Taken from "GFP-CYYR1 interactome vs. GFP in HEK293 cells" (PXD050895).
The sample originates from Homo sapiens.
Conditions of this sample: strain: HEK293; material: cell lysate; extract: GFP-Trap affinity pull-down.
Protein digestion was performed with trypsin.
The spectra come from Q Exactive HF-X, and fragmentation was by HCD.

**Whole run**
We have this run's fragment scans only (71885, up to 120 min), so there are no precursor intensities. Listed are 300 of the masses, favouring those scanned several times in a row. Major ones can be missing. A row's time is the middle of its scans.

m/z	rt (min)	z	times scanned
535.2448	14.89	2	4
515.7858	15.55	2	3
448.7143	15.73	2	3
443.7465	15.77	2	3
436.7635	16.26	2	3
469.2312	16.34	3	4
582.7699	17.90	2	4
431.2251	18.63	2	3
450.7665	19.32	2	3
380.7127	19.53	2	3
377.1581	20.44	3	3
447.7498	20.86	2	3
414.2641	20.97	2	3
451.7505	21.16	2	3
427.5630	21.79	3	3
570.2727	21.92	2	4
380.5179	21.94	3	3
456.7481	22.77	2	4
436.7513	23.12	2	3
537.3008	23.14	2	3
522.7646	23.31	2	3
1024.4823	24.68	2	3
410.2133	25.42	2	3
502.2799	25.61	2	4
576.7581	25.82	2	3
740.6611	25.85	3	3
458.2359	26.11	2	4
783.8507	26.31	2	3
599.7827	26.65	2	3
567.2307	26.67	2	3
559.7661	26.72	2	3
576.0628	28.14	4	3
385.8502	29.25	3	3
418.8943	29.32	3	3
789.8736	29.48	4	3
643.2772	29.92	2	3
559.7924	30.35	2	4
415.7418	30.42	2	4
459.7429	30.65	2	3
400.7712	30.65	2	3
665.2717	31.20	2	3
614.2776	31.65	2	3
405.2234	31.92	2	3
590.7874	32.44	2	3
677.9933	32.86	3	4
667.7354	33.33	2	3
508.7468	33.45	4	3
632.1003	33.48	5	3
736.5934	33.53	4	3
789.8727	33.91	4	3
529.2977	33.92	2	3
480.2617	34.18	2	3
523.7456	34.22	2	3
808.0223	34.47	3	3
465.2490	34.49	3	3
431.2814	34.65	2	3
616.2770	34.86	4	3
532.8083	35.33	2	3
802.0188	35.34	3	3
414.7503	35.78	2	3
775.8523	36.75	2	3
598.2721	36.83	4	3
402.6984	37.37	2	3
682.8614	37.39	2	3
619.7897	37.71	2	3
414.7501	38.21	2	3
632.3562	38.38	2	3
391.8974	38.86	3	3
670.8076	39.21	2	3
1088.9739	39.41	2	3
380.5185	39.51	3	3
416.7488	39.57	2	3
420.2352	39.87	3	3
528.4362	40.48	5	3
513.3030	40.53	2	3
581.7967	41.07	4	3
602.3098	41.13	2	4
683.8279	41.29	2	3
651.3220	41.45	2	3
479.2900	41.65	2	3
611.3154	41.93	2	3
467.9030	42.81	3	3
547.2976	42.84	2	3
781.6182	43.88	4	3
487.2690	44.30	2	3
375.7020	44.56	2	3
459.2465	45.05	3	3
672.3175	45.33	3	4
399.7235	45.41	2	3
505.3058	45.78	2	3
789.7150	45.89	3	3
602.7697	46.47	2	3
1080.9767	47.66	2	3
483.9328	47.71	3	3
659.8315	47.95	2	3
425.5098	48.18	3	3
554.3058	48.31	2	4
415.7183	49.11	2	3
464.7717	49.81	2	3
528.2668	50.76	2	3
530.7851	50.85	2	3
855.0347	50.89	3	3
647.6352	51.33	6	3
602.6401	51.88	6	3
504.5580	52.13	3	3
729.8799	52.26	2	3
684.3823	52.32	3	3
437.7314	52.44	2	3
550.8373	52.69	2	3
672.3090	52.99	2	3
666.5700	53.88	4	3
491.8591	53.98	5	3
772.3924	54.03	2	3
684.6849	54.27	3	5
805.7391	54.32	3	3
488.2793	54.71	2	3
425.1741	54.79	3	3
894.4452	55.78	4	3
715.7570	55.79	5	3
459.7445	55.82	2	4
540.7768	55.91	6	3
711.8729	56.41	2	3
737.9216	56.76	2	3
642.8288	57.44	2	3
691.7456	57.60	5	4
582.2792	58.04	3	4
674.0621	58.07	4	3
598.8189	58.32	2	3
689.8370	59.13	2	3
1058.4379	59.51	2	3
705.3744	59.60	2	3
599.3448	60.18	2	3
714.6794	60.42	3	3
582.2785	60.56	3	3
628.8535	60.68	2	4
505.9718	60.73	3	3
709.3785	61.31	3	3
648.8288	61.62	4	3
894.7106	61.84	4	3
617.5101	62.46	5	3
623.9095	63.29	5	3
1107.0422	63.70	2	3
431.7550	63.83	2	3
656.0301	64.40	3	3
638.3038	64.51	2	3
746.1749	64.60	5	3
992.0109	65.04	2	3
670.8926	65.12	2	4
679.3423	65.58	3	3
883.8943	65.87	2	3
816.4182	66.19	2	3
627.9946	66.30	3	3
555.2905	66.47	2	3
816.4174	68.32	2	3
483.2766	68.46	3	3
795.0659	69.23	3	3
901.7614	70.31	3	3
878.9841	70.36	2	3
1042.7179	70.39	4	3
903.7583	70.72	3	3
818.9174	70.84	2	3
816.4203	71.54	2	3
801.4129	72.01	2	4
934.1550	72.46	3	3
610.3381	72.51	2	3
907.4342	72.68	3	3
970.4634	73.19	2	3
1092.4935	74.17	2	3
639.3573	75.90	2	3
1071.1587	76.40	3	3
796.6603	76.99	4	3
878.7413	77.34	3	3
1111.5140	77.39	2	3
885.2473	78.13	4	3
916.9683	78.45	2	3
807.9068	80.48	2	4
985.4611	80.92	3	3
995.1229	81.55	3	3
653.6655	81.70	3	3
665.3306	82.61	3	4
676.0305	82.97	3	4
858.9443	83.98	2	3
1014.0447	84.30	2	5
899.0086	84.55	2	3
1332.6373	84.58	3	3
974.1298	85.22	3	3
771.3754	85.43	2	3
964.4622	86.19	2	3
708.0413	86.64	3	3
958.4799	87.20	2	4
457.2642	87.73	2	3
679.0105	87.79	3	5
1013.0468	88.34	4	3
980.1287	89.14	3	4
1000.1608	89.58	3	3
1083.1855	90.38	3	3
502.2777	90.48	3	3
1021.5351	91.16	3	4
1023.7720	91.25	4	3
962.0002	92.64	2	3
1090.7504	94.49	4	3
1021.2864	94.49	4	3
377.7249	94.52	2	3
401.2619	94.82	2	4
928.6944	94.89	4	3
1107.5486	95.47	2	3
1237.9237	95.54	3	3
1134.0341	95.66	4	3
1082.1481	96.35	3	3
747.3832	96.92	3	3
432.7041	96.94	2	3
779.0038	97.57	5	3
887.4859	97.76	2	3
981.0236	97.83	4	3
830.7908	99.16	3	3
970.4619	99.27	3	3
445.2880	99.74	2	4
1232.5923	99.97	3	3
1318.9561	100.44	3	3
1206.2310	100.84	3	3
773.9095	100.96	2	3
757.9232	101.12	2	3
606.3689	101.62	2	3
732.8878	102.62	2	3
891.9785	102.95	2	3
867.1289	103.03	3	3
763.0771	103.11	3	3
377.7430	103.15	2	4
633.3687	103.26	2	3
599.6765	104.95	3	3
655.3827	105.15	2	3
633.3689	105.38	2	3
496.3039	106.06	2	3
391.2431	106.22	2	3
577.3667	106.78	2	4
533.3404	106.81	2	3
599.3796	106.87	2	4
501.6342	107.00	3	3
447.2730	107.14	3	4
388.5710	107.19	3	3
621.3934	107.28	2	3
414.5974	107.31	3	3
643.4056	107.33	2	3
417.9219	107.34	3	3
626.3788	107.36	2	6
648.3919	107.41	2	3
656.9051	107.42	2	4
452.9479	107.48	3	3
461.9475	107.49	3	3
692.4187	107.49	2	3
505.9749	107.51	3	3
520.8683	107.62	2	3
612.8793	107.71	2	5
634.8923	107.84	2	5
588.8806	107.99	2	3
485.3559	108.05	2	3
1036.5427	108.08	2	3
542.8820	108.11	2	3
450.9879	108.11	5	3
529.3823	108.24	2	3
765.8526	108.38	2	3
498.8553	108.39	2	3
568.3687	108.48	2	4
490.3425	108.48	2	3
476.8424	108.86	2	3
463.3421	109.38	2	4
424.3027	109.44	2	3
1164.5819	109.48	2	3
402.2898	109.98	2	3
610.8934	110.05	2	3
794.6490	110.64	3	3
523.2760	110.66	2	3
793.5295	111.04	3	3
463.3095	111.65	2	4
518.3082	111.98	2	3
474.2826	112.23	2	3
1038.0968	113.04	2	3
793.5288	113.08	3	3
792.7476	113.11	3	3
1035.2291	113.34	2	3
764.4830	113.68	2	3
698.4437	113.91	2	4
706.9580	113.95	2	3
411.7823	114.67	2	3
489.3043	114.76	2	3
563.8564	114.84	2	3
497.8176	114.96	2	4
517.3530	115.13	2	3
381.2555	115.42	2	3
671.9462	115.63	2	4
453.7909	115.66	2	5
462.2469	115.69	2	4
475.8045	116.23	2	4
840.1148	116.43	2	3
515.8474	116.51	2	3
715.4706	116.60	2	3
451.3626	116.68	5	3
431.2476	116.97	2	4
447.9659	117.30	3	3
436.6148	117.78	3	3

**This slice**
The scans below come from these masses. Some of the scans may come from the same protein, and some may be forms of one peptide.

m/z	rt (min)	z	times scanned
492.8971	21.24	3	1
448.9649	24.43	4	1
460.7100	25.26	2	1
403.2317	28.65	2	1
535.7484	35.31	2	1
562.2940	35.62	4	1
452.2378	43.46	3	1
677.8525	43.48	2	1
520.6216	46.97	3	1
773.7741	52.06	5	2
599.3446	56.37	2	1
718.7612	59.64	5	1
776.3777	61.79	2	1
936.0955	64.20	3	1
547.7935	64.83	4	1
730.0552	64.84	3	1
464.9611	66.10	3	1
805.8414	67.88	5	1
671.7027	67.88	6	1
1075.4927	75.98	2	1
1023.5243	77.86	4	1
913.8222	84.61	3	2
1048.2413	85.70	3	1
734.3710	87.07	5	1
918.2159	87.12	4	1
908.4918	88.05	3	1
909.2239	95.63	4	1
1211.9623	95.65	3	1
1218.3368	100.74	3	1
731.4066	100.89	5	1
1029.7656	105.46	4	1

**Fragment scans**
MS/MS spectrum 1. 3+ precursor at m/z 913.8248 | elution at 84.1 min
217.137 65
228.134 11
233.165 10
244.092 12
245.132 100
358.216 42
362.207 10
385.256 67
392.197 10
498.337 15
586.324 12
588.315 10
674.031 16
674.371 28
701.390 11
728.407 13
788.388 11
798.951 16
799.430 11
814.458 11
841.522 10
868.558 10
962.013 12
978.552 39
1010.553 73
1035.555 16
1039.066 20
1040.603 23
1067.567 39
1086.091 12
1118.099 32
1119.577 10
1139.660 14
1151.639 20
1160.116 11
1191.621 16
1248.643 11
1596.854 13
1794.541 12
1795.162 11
Match: IMLFTGGPPTQGPGM(ox)VVGDELKIPIR
Reliability: 0.99
Assigned peaks: y3 at 385.256, y4 at 498.337, y7 at 868.558, y9 at 1040.603, y10 at 1139.660, y15 at 1596.854, y15++ at 798.951, y18++ at 962.013, y19++ at 1010.553, y20++ at 1039.066, y21++ at 1067.567, y22++ at 1118.099, y23++ at 1191.621, b2 at 245.132, b3 at 358.216, y19-CH4SO++ at 978.552, y22-CH4SO++ at 1086.091, b5-H2O at 588.315, b8-H2O at 799.430, a2 at 217.137, internal LFT at 362.207, internal MLF at 392.197

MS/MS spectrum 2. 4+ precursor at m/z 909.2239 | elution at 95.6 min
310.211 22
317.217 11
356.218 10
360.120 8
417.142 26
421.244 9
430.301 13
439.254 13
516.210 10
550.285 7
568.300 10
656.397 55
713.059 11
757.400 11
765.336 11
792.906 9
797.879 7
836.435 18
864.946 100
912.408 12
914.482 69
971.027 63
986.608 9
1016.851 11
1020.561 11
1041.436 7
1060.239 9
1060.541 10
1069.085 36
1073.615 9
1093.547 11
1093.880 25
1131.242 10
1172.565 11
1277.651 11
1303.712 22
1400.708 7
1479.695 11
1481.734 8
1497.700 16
Match: ELLTEFGYKGEETPVIVGSALCALEGRDPELGLK
Reliability: 0.90
Assigned peaks: y3 at 317.217, y4 at 430.301, y6 at 656.397, y13 at 1400.708, y14++ at 757.400, y16++ at 836.435, y17++ at 864.946, y18++ at 914.482, y19++ at 971.027, y20++ at 1020.561, y21++ at 1069.085, y21+++ at 713.059, y29+++ at 1016.851, y31+++ at 1093.547, y32+++ at 1131.242, b3 at 356.218, b13 at 1497.700, b14++ at 797.879, b4-H2O at 439.254, b5-H2O at 568.300, b13-H2O at 1479.695, internal PVI at 310.211, y31+++ isotope at 1093.880

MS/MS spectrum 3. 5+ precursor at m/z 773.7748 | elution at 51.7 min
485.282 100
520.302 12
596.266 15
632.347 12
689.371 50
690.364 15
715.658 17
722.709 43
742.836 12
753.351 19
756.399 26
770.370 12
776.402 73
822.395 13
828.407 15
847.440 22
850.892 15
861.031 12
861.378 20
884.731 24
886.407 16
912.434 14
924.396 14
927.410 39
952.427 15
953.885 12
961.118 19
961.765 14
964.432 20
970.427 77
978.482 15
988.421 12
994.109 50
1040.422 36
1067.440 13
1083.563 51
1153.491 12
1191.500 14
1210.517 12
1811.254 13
Match: AVTDTHENGDLGTASETPLDDGASKLDDLHTLYHKK
Reliability: 0.90
Assigned peaks: y8++ at 520.302, y17++ at 978.482, y18+++ at 690.364, y19++ at 1083.563, y19+++ at 722.709, y20+++ at 756.399, y22+++ at 828.407, b10 at 1040.422, b11 at 1153.491, b12 at 1210.517, prec-NH3^5 at 770.370

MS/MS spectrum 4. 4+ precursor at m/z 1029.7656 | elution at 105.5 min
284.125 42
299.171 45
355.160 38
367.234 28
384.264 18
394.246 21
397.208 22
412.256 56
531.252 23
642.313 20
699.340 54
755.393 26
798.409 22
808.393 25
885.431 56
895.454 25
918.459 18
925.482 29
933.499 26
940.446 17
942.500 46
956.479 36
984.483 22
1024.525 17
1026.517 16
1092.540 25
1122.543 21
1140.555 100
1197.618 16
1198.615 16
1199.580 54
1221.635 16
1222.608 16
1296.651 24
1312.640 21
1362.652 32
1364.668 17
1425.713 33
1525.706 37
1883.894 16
Match: QLGIPTANFPEQVVDNLPADISTGIYYGWASVGSGDVHK
Reliability: 0.90
Assigned peaks: y6 at 642.313, y7 at 699.340, y8 at 798.409, y9 at 885.431, y10 at 956.479, y12 at 1199.580, y13 at 1362.652, y14 at 1525.706, y18 at 1883.894, y22++ at 1140.555, b3 at 299.171, b4 at 412.256, b9 at 942.500, b12 at 1296.651, b4-H2O at 394.246, b9-NH3 at 925.482, internal PAD at 284.125, internal PEQ at 355.160, internal LPAD at 397.208, internal PTANF at 531.252

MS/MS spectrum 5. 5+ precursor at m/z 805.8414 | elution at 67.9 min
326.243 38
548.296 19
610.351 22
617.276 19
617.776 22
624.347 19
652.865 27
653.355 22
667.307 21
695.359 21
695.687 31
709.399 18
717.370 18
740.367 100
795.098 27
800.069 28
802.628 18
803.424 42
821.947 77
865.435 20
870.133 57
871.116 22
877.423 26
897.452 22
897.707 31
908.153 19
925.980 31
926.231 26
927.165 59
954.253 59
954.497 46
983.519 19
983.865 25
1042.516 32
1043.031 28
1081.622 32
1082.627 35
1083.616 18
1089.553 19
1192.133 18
Match: VLLLKEDHEGLGISITGGKEHGVPILISEIHPGQPADR
Reliability: 0.60
Alternatives: other (prob. 0.40)
Assigned peaks: y7 at 740.367, y8 at 877.423, y15++ at 821.947, y15+++ at 548.296, y23+++ at 803.424, y25+++ at 870.133, y29+++ at 983.519, b3 at 326.243, b11++ at 624.347, b12++ at 652.865, b13++ at 709.399, b23++ at 1192.133, b23+++ at 795.098

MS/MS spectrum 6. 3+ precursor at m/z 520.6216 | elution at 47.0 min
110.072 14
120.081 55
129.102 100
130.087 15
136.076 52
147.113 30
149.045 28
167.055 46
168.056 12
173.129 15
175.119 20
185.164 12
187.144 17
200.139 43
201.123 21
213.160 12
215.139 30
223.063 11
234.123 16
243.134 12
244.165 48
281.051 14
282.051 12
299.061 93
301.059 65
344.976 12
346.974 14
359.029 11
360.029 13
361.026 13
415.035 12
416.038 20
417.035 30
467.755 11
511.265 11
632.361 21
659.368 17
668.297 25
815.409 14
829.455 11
Match: LEKTIDDLEDKLK
Reliability: 0.90
Assigned peaks: y1 at 147.113, y5 at 632.361, y11++ at 659.368, b2 at 243.134, b7 at 815.409, y1-H2O at 129.102, y1-NH3 at 130.087, a2 at 215.139

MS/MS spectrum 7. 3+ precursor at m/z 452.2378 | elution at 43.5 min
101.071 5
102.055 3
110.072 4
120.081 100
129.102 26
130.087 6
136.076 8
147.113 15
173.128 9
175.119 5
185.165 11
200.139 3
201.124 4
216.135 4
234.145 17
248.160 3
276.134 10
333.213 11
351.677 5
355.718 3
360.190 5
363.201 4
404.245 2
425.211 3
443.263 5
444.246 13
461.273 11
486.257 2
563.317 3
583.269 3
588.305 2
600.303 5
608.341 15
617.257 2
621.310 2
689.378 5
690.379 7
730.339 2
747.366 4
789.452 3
Match: IKEDNFFQVSK
Reliability: 0.99
Assigned peaks: y1 at 147.113, y2 at 234.145, y3 at 333.213, y4 at 461.273, y5 at 608.341, y10++ at 621.310, b4 at 486.257, b5 at 600.303, b6 at 747.366, y1-H2O at 129.102, y1-NH3 at 130.087, y2-H2O at 216.135, y4-H2O at 443.263, y4-NH3 at 444.246, b5-NH3 at 583.269, b6-NH3 at 730.339, internal FQ at 276.134, imm. Q at 101.071, imm. E at 102.055, imm. F at 120.081

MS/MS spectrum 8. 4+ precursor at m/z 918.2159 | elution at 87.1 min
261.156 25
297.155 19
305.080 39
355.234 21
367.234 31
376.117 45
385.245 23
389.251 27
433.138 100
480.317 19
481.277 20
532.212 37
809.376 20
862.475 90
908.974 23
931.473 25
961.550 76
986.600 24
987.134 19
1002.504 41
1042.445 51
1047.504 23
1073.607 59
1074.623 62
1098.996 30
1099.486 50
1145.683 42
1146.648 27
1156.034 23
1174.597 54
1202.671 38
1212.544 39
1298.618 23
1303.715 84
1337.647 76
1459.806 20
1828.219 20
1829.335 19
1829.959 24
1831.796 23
Match: SMETHIMHTFKEDFYGEILNVAIVGYLRPEK as its M+2 isotope
Reliability: 0.90
Assigned peaks: y7 at 862.475, y8 at 961.550, y8++ at 481.277, y9 at 1074.623, y10 at 1145.683, b17++ at 1042.445, b18++ at 1098.996, b20++ at 1212.544, b30+++ at 1174.597

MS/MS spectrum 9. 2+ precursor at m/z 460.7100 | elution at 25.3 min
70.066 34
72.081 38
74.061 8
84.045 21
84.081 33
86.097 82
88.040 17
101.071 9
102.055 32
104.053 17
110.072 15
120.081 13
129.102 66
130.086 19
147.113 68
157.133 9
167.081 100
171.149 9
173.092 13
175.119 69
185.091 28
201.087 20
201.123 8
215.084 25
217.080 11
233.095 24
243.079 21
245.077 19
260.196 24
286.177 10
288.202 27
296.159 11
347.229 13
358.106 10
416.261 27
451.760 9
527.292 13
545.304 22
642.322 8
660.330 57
Match: EMDEQIR
Reliability: 0.95
Assigned peaks: y1 at 175.119, y2 at 288.202, y3 at 416.261, y4 at 545.304, y5 at 660.330, y4-H2O at 527.292, y5-H2O at 642.322, b2-H2O at 243.079, b3-H2O at 358.106, a1 at 102.055, a2 at 233.095, imm. E-H2O at 84.045, imm. L/I at 86.097, imm. D at 88.040, imm. Q at 101.071, imm. M at 104.053

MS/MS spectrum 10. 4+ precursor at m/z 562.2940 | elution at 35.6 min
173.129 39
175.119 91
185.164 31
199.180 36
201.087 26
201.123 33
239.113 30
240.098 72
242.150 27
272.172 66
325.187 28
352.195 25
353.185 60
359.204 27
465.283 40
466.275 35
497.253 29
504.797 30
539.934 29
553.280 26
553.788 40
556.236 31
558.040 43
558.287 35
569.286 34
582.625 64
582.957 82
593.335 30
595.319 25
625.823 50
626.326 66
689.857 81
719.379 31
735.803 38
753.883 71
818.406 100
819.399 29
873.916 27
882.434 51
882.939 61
Match: QQLLQEQQLREQEEYKR
Reliability: 0.99
Assigned peaks: y1 at 175.119, y3 at 466.275, y4 at 595.319, y8++ at 569.286, y9++ at 625.823, y10++ at 689.857, y11++ at 753.883, y12++ at 818.406, y13++ at 882.434, y14+++ at 626.326, y13-NH3++ at 873.916, b2-H2O at 239.113, b2-NH3 at 240.098, b3-H2O at 352.195, b3-NH3 at 353.185, b4-H2O at 465.283, b5-H2O at 593.335, prec-NH3++++ at 558.040, internal QL at 242.150, prec-NH3++++ isotope at 558.287, y13++ isotope at 882.939

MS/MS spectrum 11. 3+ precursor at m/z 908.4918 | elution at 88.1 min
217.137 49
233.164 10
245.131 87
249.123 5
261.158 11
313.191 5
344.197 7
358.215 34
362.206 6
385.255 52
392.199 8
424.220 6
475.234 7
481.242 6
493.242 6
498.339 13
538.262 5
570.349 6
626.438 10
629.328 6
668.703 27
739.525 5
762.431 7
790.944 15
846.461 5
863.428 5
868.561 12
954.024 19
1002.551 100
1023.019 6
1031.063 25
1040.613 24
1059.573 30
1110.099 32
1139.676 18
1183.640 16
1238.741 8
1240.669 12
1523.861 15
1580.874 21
Against scan 1, the neutral mass is about 16.00 Da lighter. Recurring here: that scan's b2, b3, y3, y4, y7, y9 and y10. Moved by the same mass, divided by the ion's charge: that scan's y15 to 1580.874, y15++ to 790.944, y18++ to 954.024, y19++ to 1002.551, y20++ to 1031.063.
Match: IMLFTGGPPTQGPGMVVGDELKIPIR
Reliability: 0.99
Assigned peaks: y3 at 385.255, y4 at 498.339, y5 at 626.438, y6 at 739.525, y7 at 868.561, y9 at 1040.613, y10 at 1139.676, y10++ at 570.349, y11 at 1238.741, y14 at 1523.861, y14++ at 762.431, y15 at 1580.874, y15++ at 790.944, y18++ at 954.024, y19++ at 1002.551, y20++ at 1031.063, y21++ at 1059.573, y22++ at 1110.099, y23++ at 1183.640, b2 at 245.131, b3 at 358.215, y16-NH3++ at 846.461, a2 at 217.137, internal LF-CO at 233.164, internal FT at 249.123, internal LF at 261.158, internal LFT-H2O at 344.197, internal LFT at 362.206, internal MLF at 392.199, internal PPTQ at 424.220, internal PPTQG at 481.242, internal PTQGPG at 538.262

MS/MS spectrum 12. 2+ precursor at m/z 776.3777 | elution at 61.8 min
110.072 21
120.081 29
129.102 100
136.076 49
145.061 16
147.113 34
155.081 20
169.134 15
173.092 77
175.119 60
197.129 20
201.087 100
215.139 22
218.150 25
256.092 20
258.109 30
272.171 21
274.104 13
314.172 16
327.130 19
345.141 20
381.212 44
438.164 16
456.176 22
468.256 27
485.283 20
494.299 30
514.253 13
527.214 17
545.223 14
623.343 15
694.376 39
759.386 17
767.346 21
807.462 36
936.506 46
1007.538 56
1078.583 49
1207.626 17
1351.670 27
Match: AEGSEAAELAEIYAK
Reliability: 0.99
Assigned peaks: y1 at 147.113, y2 at 218.150, y3 at 381.212, y4 at 494.299, y5 at 623.343, y6 at 694.376, y7 at 807.462, y8 at 936.506, y9 at 1007.538, y10 at 1078.583, y11 at 1207.626, y13 at 1351.670, b2 at 201.087, b3 at 258.109, b4 at 345.141, b6 at 545.223, y1-H2O at 129.102, b4-H2O at 327.130, b5-H2O at 456.176, b6-H2O at 527.214, a2 at 173.092, internal GS at 145.061, internal EGS-H2O at 256.092, internal EGS at 274.104, internal AEL at 314.172, imm. Y at 136.076

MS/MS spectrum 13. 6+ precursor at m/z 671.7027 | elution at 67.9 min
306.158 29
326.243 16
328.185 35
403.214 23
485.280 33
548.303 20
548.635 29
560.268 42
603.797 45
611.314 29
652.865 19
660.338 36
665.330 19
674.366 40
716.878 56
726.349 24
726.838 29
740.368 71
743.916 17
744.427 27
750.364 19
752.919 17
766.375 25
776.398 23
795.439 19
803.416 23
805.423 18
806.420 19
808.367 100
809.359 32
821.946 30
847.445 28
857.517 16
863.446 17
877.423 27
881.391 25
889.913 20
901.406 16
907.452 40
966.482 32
Match: VLLLKEDHEGLGISITGGKEHGVPILISEIHPGQPADR
Reliability: 0.90
Assigned peaks: y7 at 740.368, y8 at 877.423, y11++ at 603.797, y12++ at 660.338, y13++ at 716.878, y15++ at 821.946, y15+++ at 548.303, y23+++ at 803.416, b3 at 326.243, b12++ at 652.865, b14++ at 752.919, b14-H2O++ at 743.916, y15+++ isotope at 548.635

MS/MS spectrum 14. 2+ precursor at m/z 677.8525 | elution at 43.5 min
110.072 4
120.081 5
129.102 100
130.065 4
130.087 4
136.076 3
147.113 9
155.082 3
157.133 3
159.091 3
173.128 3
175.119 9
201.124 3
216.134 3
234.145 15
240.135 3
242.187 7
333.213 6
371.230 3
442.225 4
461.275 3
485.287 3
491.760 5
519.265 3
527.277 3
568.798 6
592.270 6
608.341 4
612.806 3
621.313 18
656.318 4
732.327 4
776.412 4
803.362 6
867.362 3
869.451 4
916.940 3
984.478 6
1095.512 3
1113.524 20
Same neutral mass as scan 7, in a different charge state and at about the same time. Recurring here: that scan's y1, y2, y3, y4, y5 and y10++.
Match: IKEDNFFQVSK
Reliability: 0.99
Assigned peaks: y1 at 147.113, y2 at 234.145, y3 at 333.213, y4 at 461.275, y5 at 608.341, y7 at 869.451, y8 at 984.478, y9 at 1113.524, y10++ at 621.313, b2 at 242.187, b3 at 371.230, y1-H2O at 129.102, y1-NH3 at 130.087, y2-H2O at 216.134, y9-H2O at 1095.512, y10-NH3++ at 612.806, imm. F at 120.081

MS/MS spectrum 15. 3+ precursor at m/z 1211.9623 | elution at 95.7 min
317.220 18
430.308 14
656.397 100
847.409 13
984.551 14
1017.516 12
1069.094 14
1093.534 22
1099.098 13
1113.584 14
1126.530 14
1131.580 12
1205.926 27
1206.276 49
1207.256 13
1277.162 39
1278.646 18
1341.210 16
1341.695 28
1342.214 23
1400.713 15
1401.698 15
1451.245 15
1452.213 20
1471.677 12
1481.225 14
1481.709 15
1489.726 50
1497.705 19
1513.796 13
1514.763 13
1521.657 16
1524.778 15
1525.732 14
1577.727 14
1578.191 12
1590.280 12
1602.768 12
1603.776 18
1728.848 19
Same neutral mass as scan 2, in a different charge state and at about the same time. The peaks in common include that scan's b13, y3, y4, y6, y13 and y21++.
Match: ELLTEFGYKGEETPVIVGSALCALEGRDPELGLK
Reliability: 0.90
Assigned peaks: y3 at 317.220, y4 at 430.308, y6 at 656.397, y9 at 984.551, y10 at 1113.584, y13 at 1400.713, y14 at 1513.796, y21++ at 1069.094, y25++ at 1277.162, y26++ at 1341.210, y28++ at 1451.245, y29++ at 1524.778, b13 at 1497.705, b15++ at 847.409, b28++ at 1489.726, b30++ at 1602.768, b14-NH3 at 1577.727, b28-NH3++ at 1481.225, prec-NH3+++ at 1206.276

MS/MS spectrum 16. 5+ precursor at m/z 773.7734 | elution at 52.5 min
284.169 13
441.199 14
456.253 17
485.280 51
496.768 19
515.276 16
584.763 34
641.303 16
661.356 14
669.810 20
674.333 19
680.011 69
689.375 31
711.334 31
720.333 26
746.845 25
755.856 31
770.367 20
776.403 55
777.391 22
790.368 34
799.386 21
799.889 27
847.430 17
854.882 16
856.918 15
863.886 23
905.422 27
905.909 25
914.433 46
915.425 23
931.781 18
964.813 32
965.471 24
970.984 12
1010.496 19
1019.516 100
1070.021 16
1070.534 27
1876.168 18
Match: KAVTDTHENGDLGTASETPLDDGASKLDDLHTLYHK
Reliability: 0.90
Assigned peaks: y2 at 284.169, y5 at 661.356, y7++ at 456.253, y15++ at 856.918, y17++ at 970.984, y18++ at 1019.516, y18+++ at 680.011, y19++ at 1070.021, b5 at 515.276, b11++ at 584.763, b12++ at 641.303, b13++ at 669.810, b14++ at 720.333, b15++ at 755.856, b16++ at 799.386, b17++ at 863.886, b18++ at 914.433, b14-H2O++ at 711.334, b15-H2O++ at 746.845, b16-H2O++ at 790.368, b17-H2O++ at 854.882, b18-H2O++ at 905.422, b18-NH3++ at 905.909, b20-H2O++ at 1010.496, prec-NH3^5 at 770.367, b16++ isotope at 799.889

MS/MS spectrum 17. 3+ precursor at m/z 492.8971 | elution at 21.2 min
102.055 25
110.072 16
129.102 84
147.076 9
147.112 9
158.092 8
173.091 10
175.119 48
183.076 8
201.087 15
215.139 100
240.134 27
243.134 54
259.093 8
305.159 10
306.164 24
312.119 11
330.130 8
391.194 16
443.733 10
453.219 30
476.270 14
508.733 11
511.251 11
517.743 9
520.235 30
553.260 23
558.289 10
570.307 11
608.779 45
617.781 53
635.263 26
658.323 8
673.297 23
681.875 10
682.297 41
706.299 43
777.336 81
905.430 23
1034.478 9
Match: LEEAEKAADESER
Reliability: 0.99
Assigned peaks: y1 at 175.119, y3 at 391.194, y4 at 520.235, y5 at 635.263, y6 at 706.299, y7 at 777.336, y8 at 905.430, y8++ at 453.219, y9 at 1034.478, y9++ at 517.743, y10++ at 553.260, y11++ at 617.781, y12++ at 682.297, b2 at 243.134, y1-NH3 at 158.092, y9-H2O++ at 508.733, y11-H2O++ at 608.779, y12-H2O++ at 673.297, a2 at 215.139, internal EA-CO at 173.091, internal EA-H2O at 183.076, internal EA at 201.087, internal EE at 259.093, internal EEA-H2O at 312.119, internal EEA at 330.130, imm. E at 102.055

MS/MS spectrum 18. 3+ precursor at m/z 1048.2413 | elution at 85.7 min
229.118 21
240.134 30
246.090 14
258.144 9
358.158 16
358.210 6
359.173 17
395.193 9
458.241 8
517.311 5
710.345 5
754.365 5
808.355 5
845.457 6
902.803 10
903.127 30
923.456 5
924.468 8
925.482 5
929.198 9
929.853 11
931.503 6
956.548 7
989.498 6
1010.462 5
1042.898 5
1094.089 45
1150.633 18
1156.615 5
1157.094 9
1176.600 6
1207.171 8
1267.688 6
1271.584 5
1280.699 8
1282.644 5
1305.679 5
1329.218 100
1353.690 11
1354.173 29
Match: DLEKPFLLPVEAVYSVPGRGTVVTGTLER
Reliability: 0.90
Assigned peaks: y18++ at 931.503, y21++ at 1094.089, y22++ at 1150.633, y23++ at 1207.171, y24++ at 1280.699, y25++ at 1329.218, b2 at 229.118, b3 at 358.158, b8 at 956.548, internal EK-H2O at 240.134, internal EK at 258.144, internal PFL at 358.210
Another precursor seems to contribute: MNIVPIVNTNDAVVPPAEPNSDLQGVNVISVKDNDSLAAR, 4+, precursor 1047.29. Ions: b2 at 246.090, b3 at 359.173, b4 at 458.241, y9 at 989.498, b12 at 1282.644

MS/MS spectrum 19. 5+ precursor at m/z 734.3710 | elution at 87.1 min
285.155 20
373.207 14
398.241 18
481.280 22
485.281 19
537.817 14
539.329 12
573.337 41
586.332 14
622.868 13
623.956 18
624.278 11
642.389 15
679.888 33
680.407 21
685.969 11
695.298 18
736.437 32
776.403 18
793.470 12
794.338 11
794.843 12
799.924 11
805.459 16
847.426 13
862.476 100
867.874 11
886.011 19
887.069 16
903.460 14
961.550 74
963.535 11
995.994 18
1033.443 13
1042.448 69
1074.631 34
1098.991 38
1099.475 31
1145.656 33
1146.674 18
Match: SMETHIMHTFKEDFYGEILNVAIVGYLRPEK
Reliability: 0.90
Assigned peaks: y3 at 373.207, y5 at 642.389, y6 at 805.459, y7 at 862.476, y8 at 961.550, y8++ at 481.280, y9 at 1074.631, y9++ at 537.817, y10 at 1145.656, y10++ at 573.337, y11++ at 622.868, y12++ at 679.888, y13++ at 736.437, y16++ at 886.011, b13++ at 794.338, b14++ at 867.874, b17++ at 1042.448, b17+++ at 695.298, b18++ at 1098.991, b17-H2O++ at 1033.443, internal NVA at 285.155, internal LNVA at 398.241, b13++ isotope at 794.843

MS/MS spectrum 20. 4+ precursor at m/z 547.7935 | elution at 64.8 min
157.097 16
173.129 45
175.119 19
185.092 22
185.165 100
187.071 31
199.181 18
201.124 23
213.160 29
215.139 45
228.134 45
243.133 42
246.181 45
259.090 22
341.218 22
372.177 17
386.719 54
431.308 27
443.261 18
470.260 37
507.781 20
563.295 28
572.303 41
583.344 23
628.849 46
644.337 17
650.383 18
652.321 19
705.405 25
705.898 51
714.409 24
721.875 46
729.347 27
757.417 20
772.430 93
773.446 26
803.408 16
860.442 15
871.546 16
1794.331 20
Match: LNLELYGELEELPEDKRK
Reliability: 0.99
Assigned peaks: y3 at 431.308, y6 at 772.430, y6++ at 386.719, y7++ at 443.261, y8++ at 507.781, y9++ at 572.303, y10++ at 628.849, y12++ at 721.875, y13++ at 803.408, b2 at 228.134, b3 at 341.218, b4 at 470.260, b5 at 583.344, y9-H2O++ at 563.295, internal GE at 187.071, internal LE-CO at 215.139, internal LE at 243.133, internal EE at 259.090, internal ELE at 372.177

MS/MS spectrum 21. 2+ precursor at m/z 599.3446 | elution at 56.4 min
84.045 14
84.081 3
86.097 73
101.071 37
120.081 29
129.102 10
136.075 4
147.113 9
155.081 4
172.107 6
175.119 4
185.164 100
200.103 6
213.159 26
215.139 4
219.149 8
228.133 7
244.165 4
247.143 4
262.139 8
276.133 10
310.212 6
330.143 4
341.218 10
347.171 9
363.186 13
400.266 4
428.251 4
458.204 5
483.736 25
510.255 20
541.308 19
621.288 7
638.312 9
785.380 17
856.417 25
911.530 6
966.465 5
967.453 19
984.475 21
Match: LTLLTDPPTAR
Reliability: 0.90
Assigned peaks: y1 at 175.119, y5 at 541.308, b2 at 215.139, b3-H2O at 310.212, imm. L/I at 86.097
Another precursor seems to contribute: LVQAFQFTDK, 2+, precursor 598.82. Ions: y1 at 147.113, b2 at 213.159, y2 at 262.139, b3 at 341.218, y3 at 363.186, y4 at 510.255, y5 at 638.312, y6 at 785.380, y7 at 856.417, y8 at 984.475

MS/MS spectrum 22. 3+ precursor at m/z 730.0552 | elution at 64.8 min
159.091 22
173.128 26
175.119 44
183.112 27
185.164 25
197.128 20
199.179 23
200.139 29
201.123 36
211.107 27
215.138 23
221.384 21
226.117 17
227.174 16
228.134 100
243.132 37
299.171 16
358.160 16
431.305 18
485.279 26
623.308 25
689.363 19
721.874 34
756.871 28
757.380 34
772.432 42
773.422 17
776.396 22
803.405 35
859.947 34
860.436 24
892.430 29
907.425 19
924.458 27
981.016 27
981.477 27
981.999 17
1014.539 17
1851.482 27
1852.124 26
The same neutral mass as scan 20, at another charge and at about the same time. Shared peaks include that scan's b2, y3, y6, y12++ and y13++.
Match: LNLELYGELEELPEDKRK
Reliability: 0.90
Assigned peaks: y3 at 431.305, y6 at 772.432, y8 at 1014.539, y12++ at 721.874, y13++ at 803.405, y14++ at 859.947, y15++ at 924.458, y16++ at 981.016, b2 at 228.134, b2-NH3 at 211.107, a2 at 200.139

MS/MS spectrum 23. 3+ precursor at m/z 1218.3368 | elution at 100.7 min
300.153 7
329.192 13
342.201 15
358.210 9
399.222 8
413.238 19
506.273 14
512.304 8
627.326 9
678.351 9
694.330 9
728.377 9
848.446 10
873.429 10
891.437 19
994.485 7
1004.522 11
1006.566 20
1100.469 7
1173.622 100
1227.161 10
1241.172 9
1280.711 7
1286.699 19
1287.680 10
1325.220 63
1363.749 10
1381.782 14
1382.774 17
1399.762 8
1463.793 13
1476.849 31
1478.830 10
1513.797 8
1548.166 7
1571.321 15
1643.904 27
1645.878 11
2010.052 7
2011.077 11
Match: LLDAVDTYIPVPARDLEKPFLLPVEAVYSVPGR
Reliability: 0.90
Assigned peaks: y3 at 329.192, y6 at 678.351, y8 at 848.446, y11 at 1173.622, y12 at 1286.699, y13 at 1399.762, y15 at 1643.904, y22++ at 1227.161, y24++ at 1325.220, y25++ at 1381.782, y27++ at 1513.797, y28++ at 1571.321, b3 at 342.201, b4 at 413.238, b5 at 512.304, b6 at 627.326, b7 at 728.377, b8 at 891.437, b9 at 1004.522, b18 at 2010.052, y13-NH3 at 1382.774, b8-H2O at 873.429, b23-NH3++ at 1280.711, internal LDA at 300.153, internal PFL at 358.210, internal LDAV at 399.222

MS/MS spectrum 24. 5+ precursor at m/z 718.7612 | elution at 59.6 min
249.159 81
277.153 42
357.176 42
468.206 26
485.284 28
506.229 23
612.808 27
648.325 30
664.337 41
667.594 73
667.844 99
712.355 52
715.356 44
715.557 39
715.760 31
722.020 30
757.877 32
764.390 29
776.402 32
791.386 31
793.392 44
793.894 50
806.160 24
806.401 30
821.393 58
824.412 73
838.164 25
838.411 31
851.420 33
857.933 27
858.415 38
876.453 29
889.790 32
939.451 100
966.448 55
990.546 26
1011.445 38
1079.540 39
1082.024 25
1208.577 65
Match: QIQDMLGLTKPAMPMQQARPAQPQEHPFASSR
Reliability: 0.60
Alternatives: other (prob. 0.40)
Assigned peaks: y6 at 664.337, y19++ at 1082.024, y22+++ at 821.393, b4-NH3 at 468.206, prec-NH3^5 at 715.356, prec-NH3^5 isotope at 715.557, prec-NH3^5 2nd isotope at 715.760

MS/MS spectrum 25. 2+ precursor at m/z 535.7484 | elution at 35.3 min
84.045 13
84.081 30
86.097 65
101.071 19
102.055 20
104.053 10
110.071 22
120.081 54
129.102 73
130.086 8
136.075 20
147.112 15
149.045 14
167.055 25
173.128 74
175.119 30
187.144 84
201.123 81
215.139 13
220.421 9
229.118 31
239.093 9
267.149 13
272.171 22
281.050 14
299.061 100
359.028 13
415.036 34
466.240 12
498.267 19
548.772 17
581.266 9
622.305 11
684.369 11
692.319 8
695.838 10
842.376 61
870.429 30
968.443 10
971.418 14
Match: VEGGFDQYR
Reliability: 0.99
Assigned peaks: y1 at 175.119, y3 at 466.240, y4 at 581.266, y7 at 842.376, y8 at 971.418, b2 at 229.118, a2 at 201.123, imm. E-H2O at 84.045, imm. Q at 101.071, imm. E at 102.055, imm. F at 120.081, imm. Y at 136.075

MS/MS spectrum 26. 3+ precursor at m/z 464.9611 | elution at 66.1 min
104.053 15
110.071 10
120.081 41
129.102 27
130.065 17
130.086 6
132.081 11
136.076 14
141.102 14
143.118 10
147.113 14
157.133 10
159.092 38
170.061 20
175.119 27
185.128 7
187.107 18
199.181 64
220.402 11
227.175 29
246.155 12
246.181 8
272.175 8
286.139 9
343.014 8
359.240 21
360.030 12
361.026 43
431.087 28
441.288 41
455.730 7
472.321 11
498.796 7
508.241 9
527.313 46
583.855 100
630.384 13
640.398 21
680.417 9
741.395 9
Match: LLLGDLAPVRGIR
Reliability: 0.99
Assigned peaks: y1 at 175.119, y8++ at 441.288, y9++ at 498.796, y10++ at 527.313, y11++ at 583.855, y12++ at 640.398, b2 at 227.175, y6-NH3 at 680.417, a2 at 199.181, internal LA-CO at 157.133, internal LA at 185.128, internal LGD at 286.139

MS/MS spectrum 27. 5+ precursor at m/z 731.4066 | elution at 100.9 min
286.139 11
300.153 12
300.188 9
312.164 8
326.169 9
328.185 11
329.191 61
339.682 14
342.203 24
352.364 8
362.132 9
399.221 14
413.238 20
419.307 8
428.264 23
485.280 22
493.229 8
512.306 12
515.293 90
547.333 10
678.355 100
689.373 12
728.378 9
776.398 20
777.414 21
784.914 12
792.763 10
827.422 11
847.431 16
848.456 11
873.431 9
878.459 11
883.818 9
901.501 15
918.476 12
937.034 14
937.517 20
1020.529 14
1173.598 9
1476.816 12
Same neutral mass as scan 23, at another charge and at about the same time. Recurring here: that scan's b3, b4, b5, b7, y3, y6 and y8.
Match: LLDAVDTYIPVPARDLEKPFLLPVEAVYSVPGR
Reliability: 0.90
Assigned peaks: y3 at 329.191, y4 at 428.264, y5 at 515.293, y6 at 678.355, y6++ at 339.682, y7 at 777.414, y8 at 848.456, y24+++ at 883.818, b3 at 342.203, b4 at 413.238, b5 at 512.306, b7 at 728.378, y3-NH3 at 312.164, b8-H2O at 873.431, internal DAV at 286.139, internal LDA at 300.153, internal PVE at 326.169, internal LDAV at 399.221, internal DTYI at 493.229

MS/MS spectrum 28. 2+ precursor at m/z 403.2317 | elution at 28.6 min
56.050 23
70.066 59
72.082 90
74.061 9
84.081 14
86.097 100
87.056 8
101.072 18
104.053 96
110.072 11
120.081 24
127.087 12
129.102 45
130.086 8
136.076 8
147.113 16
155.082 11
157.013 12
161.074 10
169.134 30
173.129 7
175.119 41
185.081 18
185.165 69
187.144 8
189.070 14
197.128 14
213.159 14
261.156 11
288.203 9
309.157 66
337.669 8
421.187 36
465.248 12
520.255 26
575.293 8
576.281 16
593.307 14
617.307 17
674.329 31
Match: VLQGFNK
Reliability: 0.98
Assigned peaks: y1 at 147.113, y2 at 261.156, y4 at 465.248, y5 at 593.307, b2 at 213.159, y1-H2O at 129.102, y1-NH3 at 130.086, y5-NH3 at 576.281, a2 at 185.165, imm. V at 72.082, imm. K-NH3 at 84.081, imm. L/I at 86.097, imm. N at 87.056, imm. Q at 101.072, imm. F at 120.081

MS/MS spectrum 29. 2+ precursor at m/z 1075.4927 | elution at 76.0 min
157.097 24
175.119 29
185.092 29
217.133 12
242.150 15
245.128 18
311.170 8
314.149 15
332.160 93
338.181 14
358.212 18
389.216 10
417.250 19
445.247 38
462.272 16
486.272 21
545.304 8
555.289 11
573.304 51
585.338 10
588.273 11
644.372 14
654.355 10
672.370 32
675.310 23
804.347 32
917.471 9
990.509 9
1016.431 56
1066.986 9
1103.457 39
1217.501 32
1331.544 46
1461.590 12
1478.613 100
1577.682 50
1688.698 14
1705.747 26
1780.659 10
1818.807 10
Match: SPFLQVFNNSPDESSYYR
Reliability: 0.99
Assigned peaks: y1 at 175.119, y2 at 338.181, y4 at 588.273, y5 at 675.310, y6 at 804.347, y8 at 1016.431, y9 at 1103.457, y10 at 1217.501, y11 at 1331.544, y12 at 1478.613, y13 at 1577.682, y14 at 1705.747, y15 at 1818.807, b2 at 185.092, b3 at 332.160, b4 at 445.247, b5 at 573.304, b6 at 672.370, y12-NH3 at 1461.590, y14-NH3 at 1688.698, b3-H2O at 314.149, b5-H2O at 555.289, b6-H2O at 654.355, a2 at 157.097, a4 at 417.250, a5 at 545.304, a6 at 644.372, prec-NH3++ at 1066.986, internal PF-CO at 217.133, internal LQ at 242.150, internal PF at 245.128, internal PFL at 358.212, internal FLQ at 389.216, internal PFLQ at 486.272, internal PFLQV at 585.338

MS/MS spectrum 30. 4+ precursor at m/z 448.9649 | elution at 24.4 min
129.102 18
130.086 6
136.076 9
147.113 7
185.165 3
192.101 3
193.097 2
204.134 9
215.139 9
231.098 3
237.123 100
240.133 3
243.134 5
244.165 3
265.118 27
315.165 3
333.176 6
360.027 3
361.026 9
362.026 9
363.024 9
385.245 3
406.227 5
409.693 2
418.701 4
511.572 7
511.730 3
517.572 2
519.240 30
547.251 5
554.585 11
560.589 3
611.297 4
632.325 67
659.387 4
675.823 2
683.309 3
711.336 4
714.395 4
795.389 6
Against scan 17, this peptide measures about 316.16 Da heavier. Recurring here: that scan's b2. Shifted by that mass, divided by the ion's charge: scan 17's y8++ to 611.297 (y11++ here), y9++ to 675.823 (y12++ here), y10++ to 711.336 (y13++ here).
Match: LEEAEKAADESERGMK
Reliability: 0.90
Assigned peaks: y1 at 147.113, y7++ at 418.701, y9++ at 511.730, y10++ at 547.251, y11++ at 611.297, y12++ at 675.823, y13++ at 711.336, y14+++ at 517.572, y15+++ at 560.589, b2 at 243.134, y1-H2O at 129.102, y1-NH3 at 130.086, y7-H2O++ at 409.693, a2 at 215.139
Another precursor seems to contribute: TYLGEEGK, 2+, precursor 448.72. Ions: y2 at 204.134, b2 at 265.118, y3 at 333.176, y5 at 519.240, y6 at 632.325, y7 at 795.389

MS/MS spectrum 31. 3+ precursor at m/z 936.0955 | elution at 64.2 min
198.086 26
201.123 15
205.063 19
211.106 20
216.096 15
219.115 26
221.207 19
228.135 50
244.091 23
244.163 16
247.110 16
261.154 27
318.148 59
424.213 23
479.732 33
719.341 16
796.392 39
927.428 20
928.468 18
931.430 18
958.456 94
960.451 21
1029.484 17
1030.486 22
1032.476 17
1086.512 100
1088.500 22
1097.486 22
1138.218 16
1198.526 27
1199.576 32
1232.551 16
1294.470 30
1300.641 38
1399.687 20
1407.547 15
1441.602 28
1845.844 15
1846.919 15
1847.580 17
Match: VQDDGGSDQNYDIVTIGAPAAHCQGFK
Reliability: 0.90
Assigned peaks: y6 at 719.341, y9 at 958.456, y9++ at 479.732, y10 at 1029.484, y11 at 1086.512, y12 at 1199.576, y13 at 1300.641, y24++ at 1232.551, b2 at 228.135, b12 at 1294.470, b13 at 1407.547, b2-NH3 at 211.106, internal VT at 201.123, internal QD-CO at 216.096, internal QD at 244.091, y10 isotope at 1030.486

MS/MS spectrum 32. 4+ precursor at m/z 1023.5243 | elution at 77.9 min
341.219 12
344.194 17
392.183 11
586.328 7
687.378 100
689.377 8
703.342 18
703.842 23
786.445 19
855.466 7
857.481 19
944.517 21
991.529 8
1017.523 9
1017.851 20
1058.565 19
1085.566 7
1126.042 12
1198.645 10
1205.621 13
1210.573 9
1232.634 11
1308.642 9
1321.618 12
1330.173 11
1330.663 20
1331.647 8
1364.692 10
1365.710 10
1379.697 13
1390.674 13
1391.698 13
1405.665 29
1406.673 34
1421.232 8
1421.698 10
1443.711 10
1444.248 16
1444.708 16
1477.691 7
Match: LSEQGLKEVTLLGQNVNSFRDNSEVQFNSAVPTNLSR
Reliability: 0.90
Assigned peaks: y6 at 687.378, y6++ at 344.194, y7 at 786.445, y8 at 857.481, y9 at 944.517, y10 at 1058.565, y11 at 1205.621, y18++ at 1017.523, y25++ at 1390.674, b10 at 1085.566, b11 at 1198.645, b16++ at 855.466, b24++ at 1330.173, b25++ at 1379.697, b26++ at 1443.711, y20-NH3++ at 1126.042, b24++ isotope at 1330.663

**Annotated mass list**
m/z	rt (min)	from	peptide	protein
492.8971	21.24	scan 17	LEEAEKAADESER	TPM3 (or a close relative)
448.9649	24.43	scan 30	LEEAEKAADESERGMK	TPM3 (or a close relative)
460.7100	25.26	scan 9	EMDEQIR	TPM3 (or a close relative)
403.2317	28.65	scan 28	VLQGFNK	GOPC
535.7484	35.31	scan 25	VEGGFDQYR	ABCF3
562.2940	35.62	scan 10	QQLLQEQQLREQEEYKR	MAP4K4
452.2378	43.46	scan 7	IKEDNFFQVSK	RFK
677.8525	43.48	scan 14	IKEDNFFQVSK	RFK
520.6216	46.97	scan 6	LEKTIDDLEDKLK	TPM3
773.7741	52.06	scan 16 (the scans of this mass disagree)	KAVTDTHENGDLGTASETPLDDGASKLDDLHTLYHK	GOPC
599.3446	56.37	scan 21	LTLLTDPPTAR	VPS11
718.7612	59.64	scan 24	QIQDMLGLTKPAMPMQQARPAQPQEHPFASSR (uncertain)	SEC23B, if the peptide is right
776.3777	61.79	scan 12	AEGSEAAELAEIYAK	ABCF3
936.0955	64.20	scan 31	VQDDGGSDQNYDIVTIGAPAAHCQGFK	INPP4A
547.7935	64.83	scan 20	LNLELYGELEELPEDKRK	CCDC28A
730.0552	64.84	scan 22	LNLELYGELEELPEDKRK	CCDC28A
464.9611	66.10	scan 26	LLLGDLAPVRGIR	ABCF3
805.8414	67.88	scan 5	VLLLKEDHEGLGISITGGKEHGVPILISEIHPGQPADR (uncertain)	GOPC, if the peptide is right
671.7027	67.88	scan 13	VLLLKEDHEGLGISITGGKEHGVPILISEIHPGQPADR	GOPC
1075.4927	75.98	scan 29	SPFLQVFNNSPDESSYYR	SEC23B
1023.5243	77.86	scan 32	LSEQGLKEVTLLGQNVNSFRDNSEVQFNSAVPTNLSR	a variant or close relative of CDK5RAP1
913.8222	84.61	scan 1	IMLFTGGPPTQGPGM(ox)VVGDELKIPIR	SEC23B
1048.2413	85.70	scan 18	DLEKPFLLPVEAVYSVPGRGTVVTGTLER	TUFM
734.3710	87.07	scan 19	SMETHIMHTFKEDFYGEILNVAIVGYLRPEK	RFK
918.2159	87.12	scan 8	SMETHIMHTFKEDFYGEILNVAIVGYLRPEK as its M+2 isotope	RFK
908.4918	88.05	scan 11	IMLFTGGPPTQGPGMVVGDELKIPIR	SEC23B
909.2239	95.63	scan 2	ELLTEFGYKGEETPVIVGSALCALEGRDPELGLK	TUFM
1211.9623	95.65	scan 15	ELLTEFGYKGEETPVIVGSALCALEGRDPELGLK	TUFM
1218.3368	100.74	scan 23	LLDAVDTYIPVPARDLEKPFLLPVEAVYSVPGR	TUFM
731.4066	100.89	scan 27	LLDAVDTYIPVPARDLEKPFLLPVEAVYSVPGR	TUFM
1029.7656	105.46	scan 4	QLGIPTANFPEQVVDNLPADISTGIYYGWASVGSGDVHK	RFK

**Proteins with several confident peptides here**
- Scans 1, 11 and 29: 2 peptides of Protein transport protein Sec23B (SEC23B, Q15437). These scans cover residues 288-313 and 589-606 of its 767 residues. Scan 24 may belong here too.
- Scans 2, 15, 18, 23 and 27: 3 peptides of Elongation factor Tu, mitochondrial (TUFM, P49411). These scans cover residues 204-237 and 242-284 of its 455 residues.
- Scans 3, 13, 16 and 28: 4 peptides of Golgi-associated PDZ and coiled-coil motif-containing protein (GOPC, Q9HD26). These scans cover residues 289-326 and 417-460 of its 462 residues. Scan 5 may belong here too.
- Scans 4, 7, 8, 14 and 19: 3 peptides of Riboflavin kinase (RFK, Q969G6). These scans cover residues 22-60, 77-107 and 138-148 of its 155 residues.
- Scans 6, 9, 17 and 30: 4 peptides of Isoform 2 of Tropomyosin alpha-3 chain (TPM3, P06753-2). These scans cover residues 77-92, 156-162 and 213-225 of its 248 residues. 3 of the peptides could also come from a close relative.
- Scans 12, 25 and 26: 3 peptides of ATP-binding cassette sub-family F member 3 (ABCF3, Q9NUQ8). These scans cover residues 280-294, 537-549 and 688-696 of its 709 residues.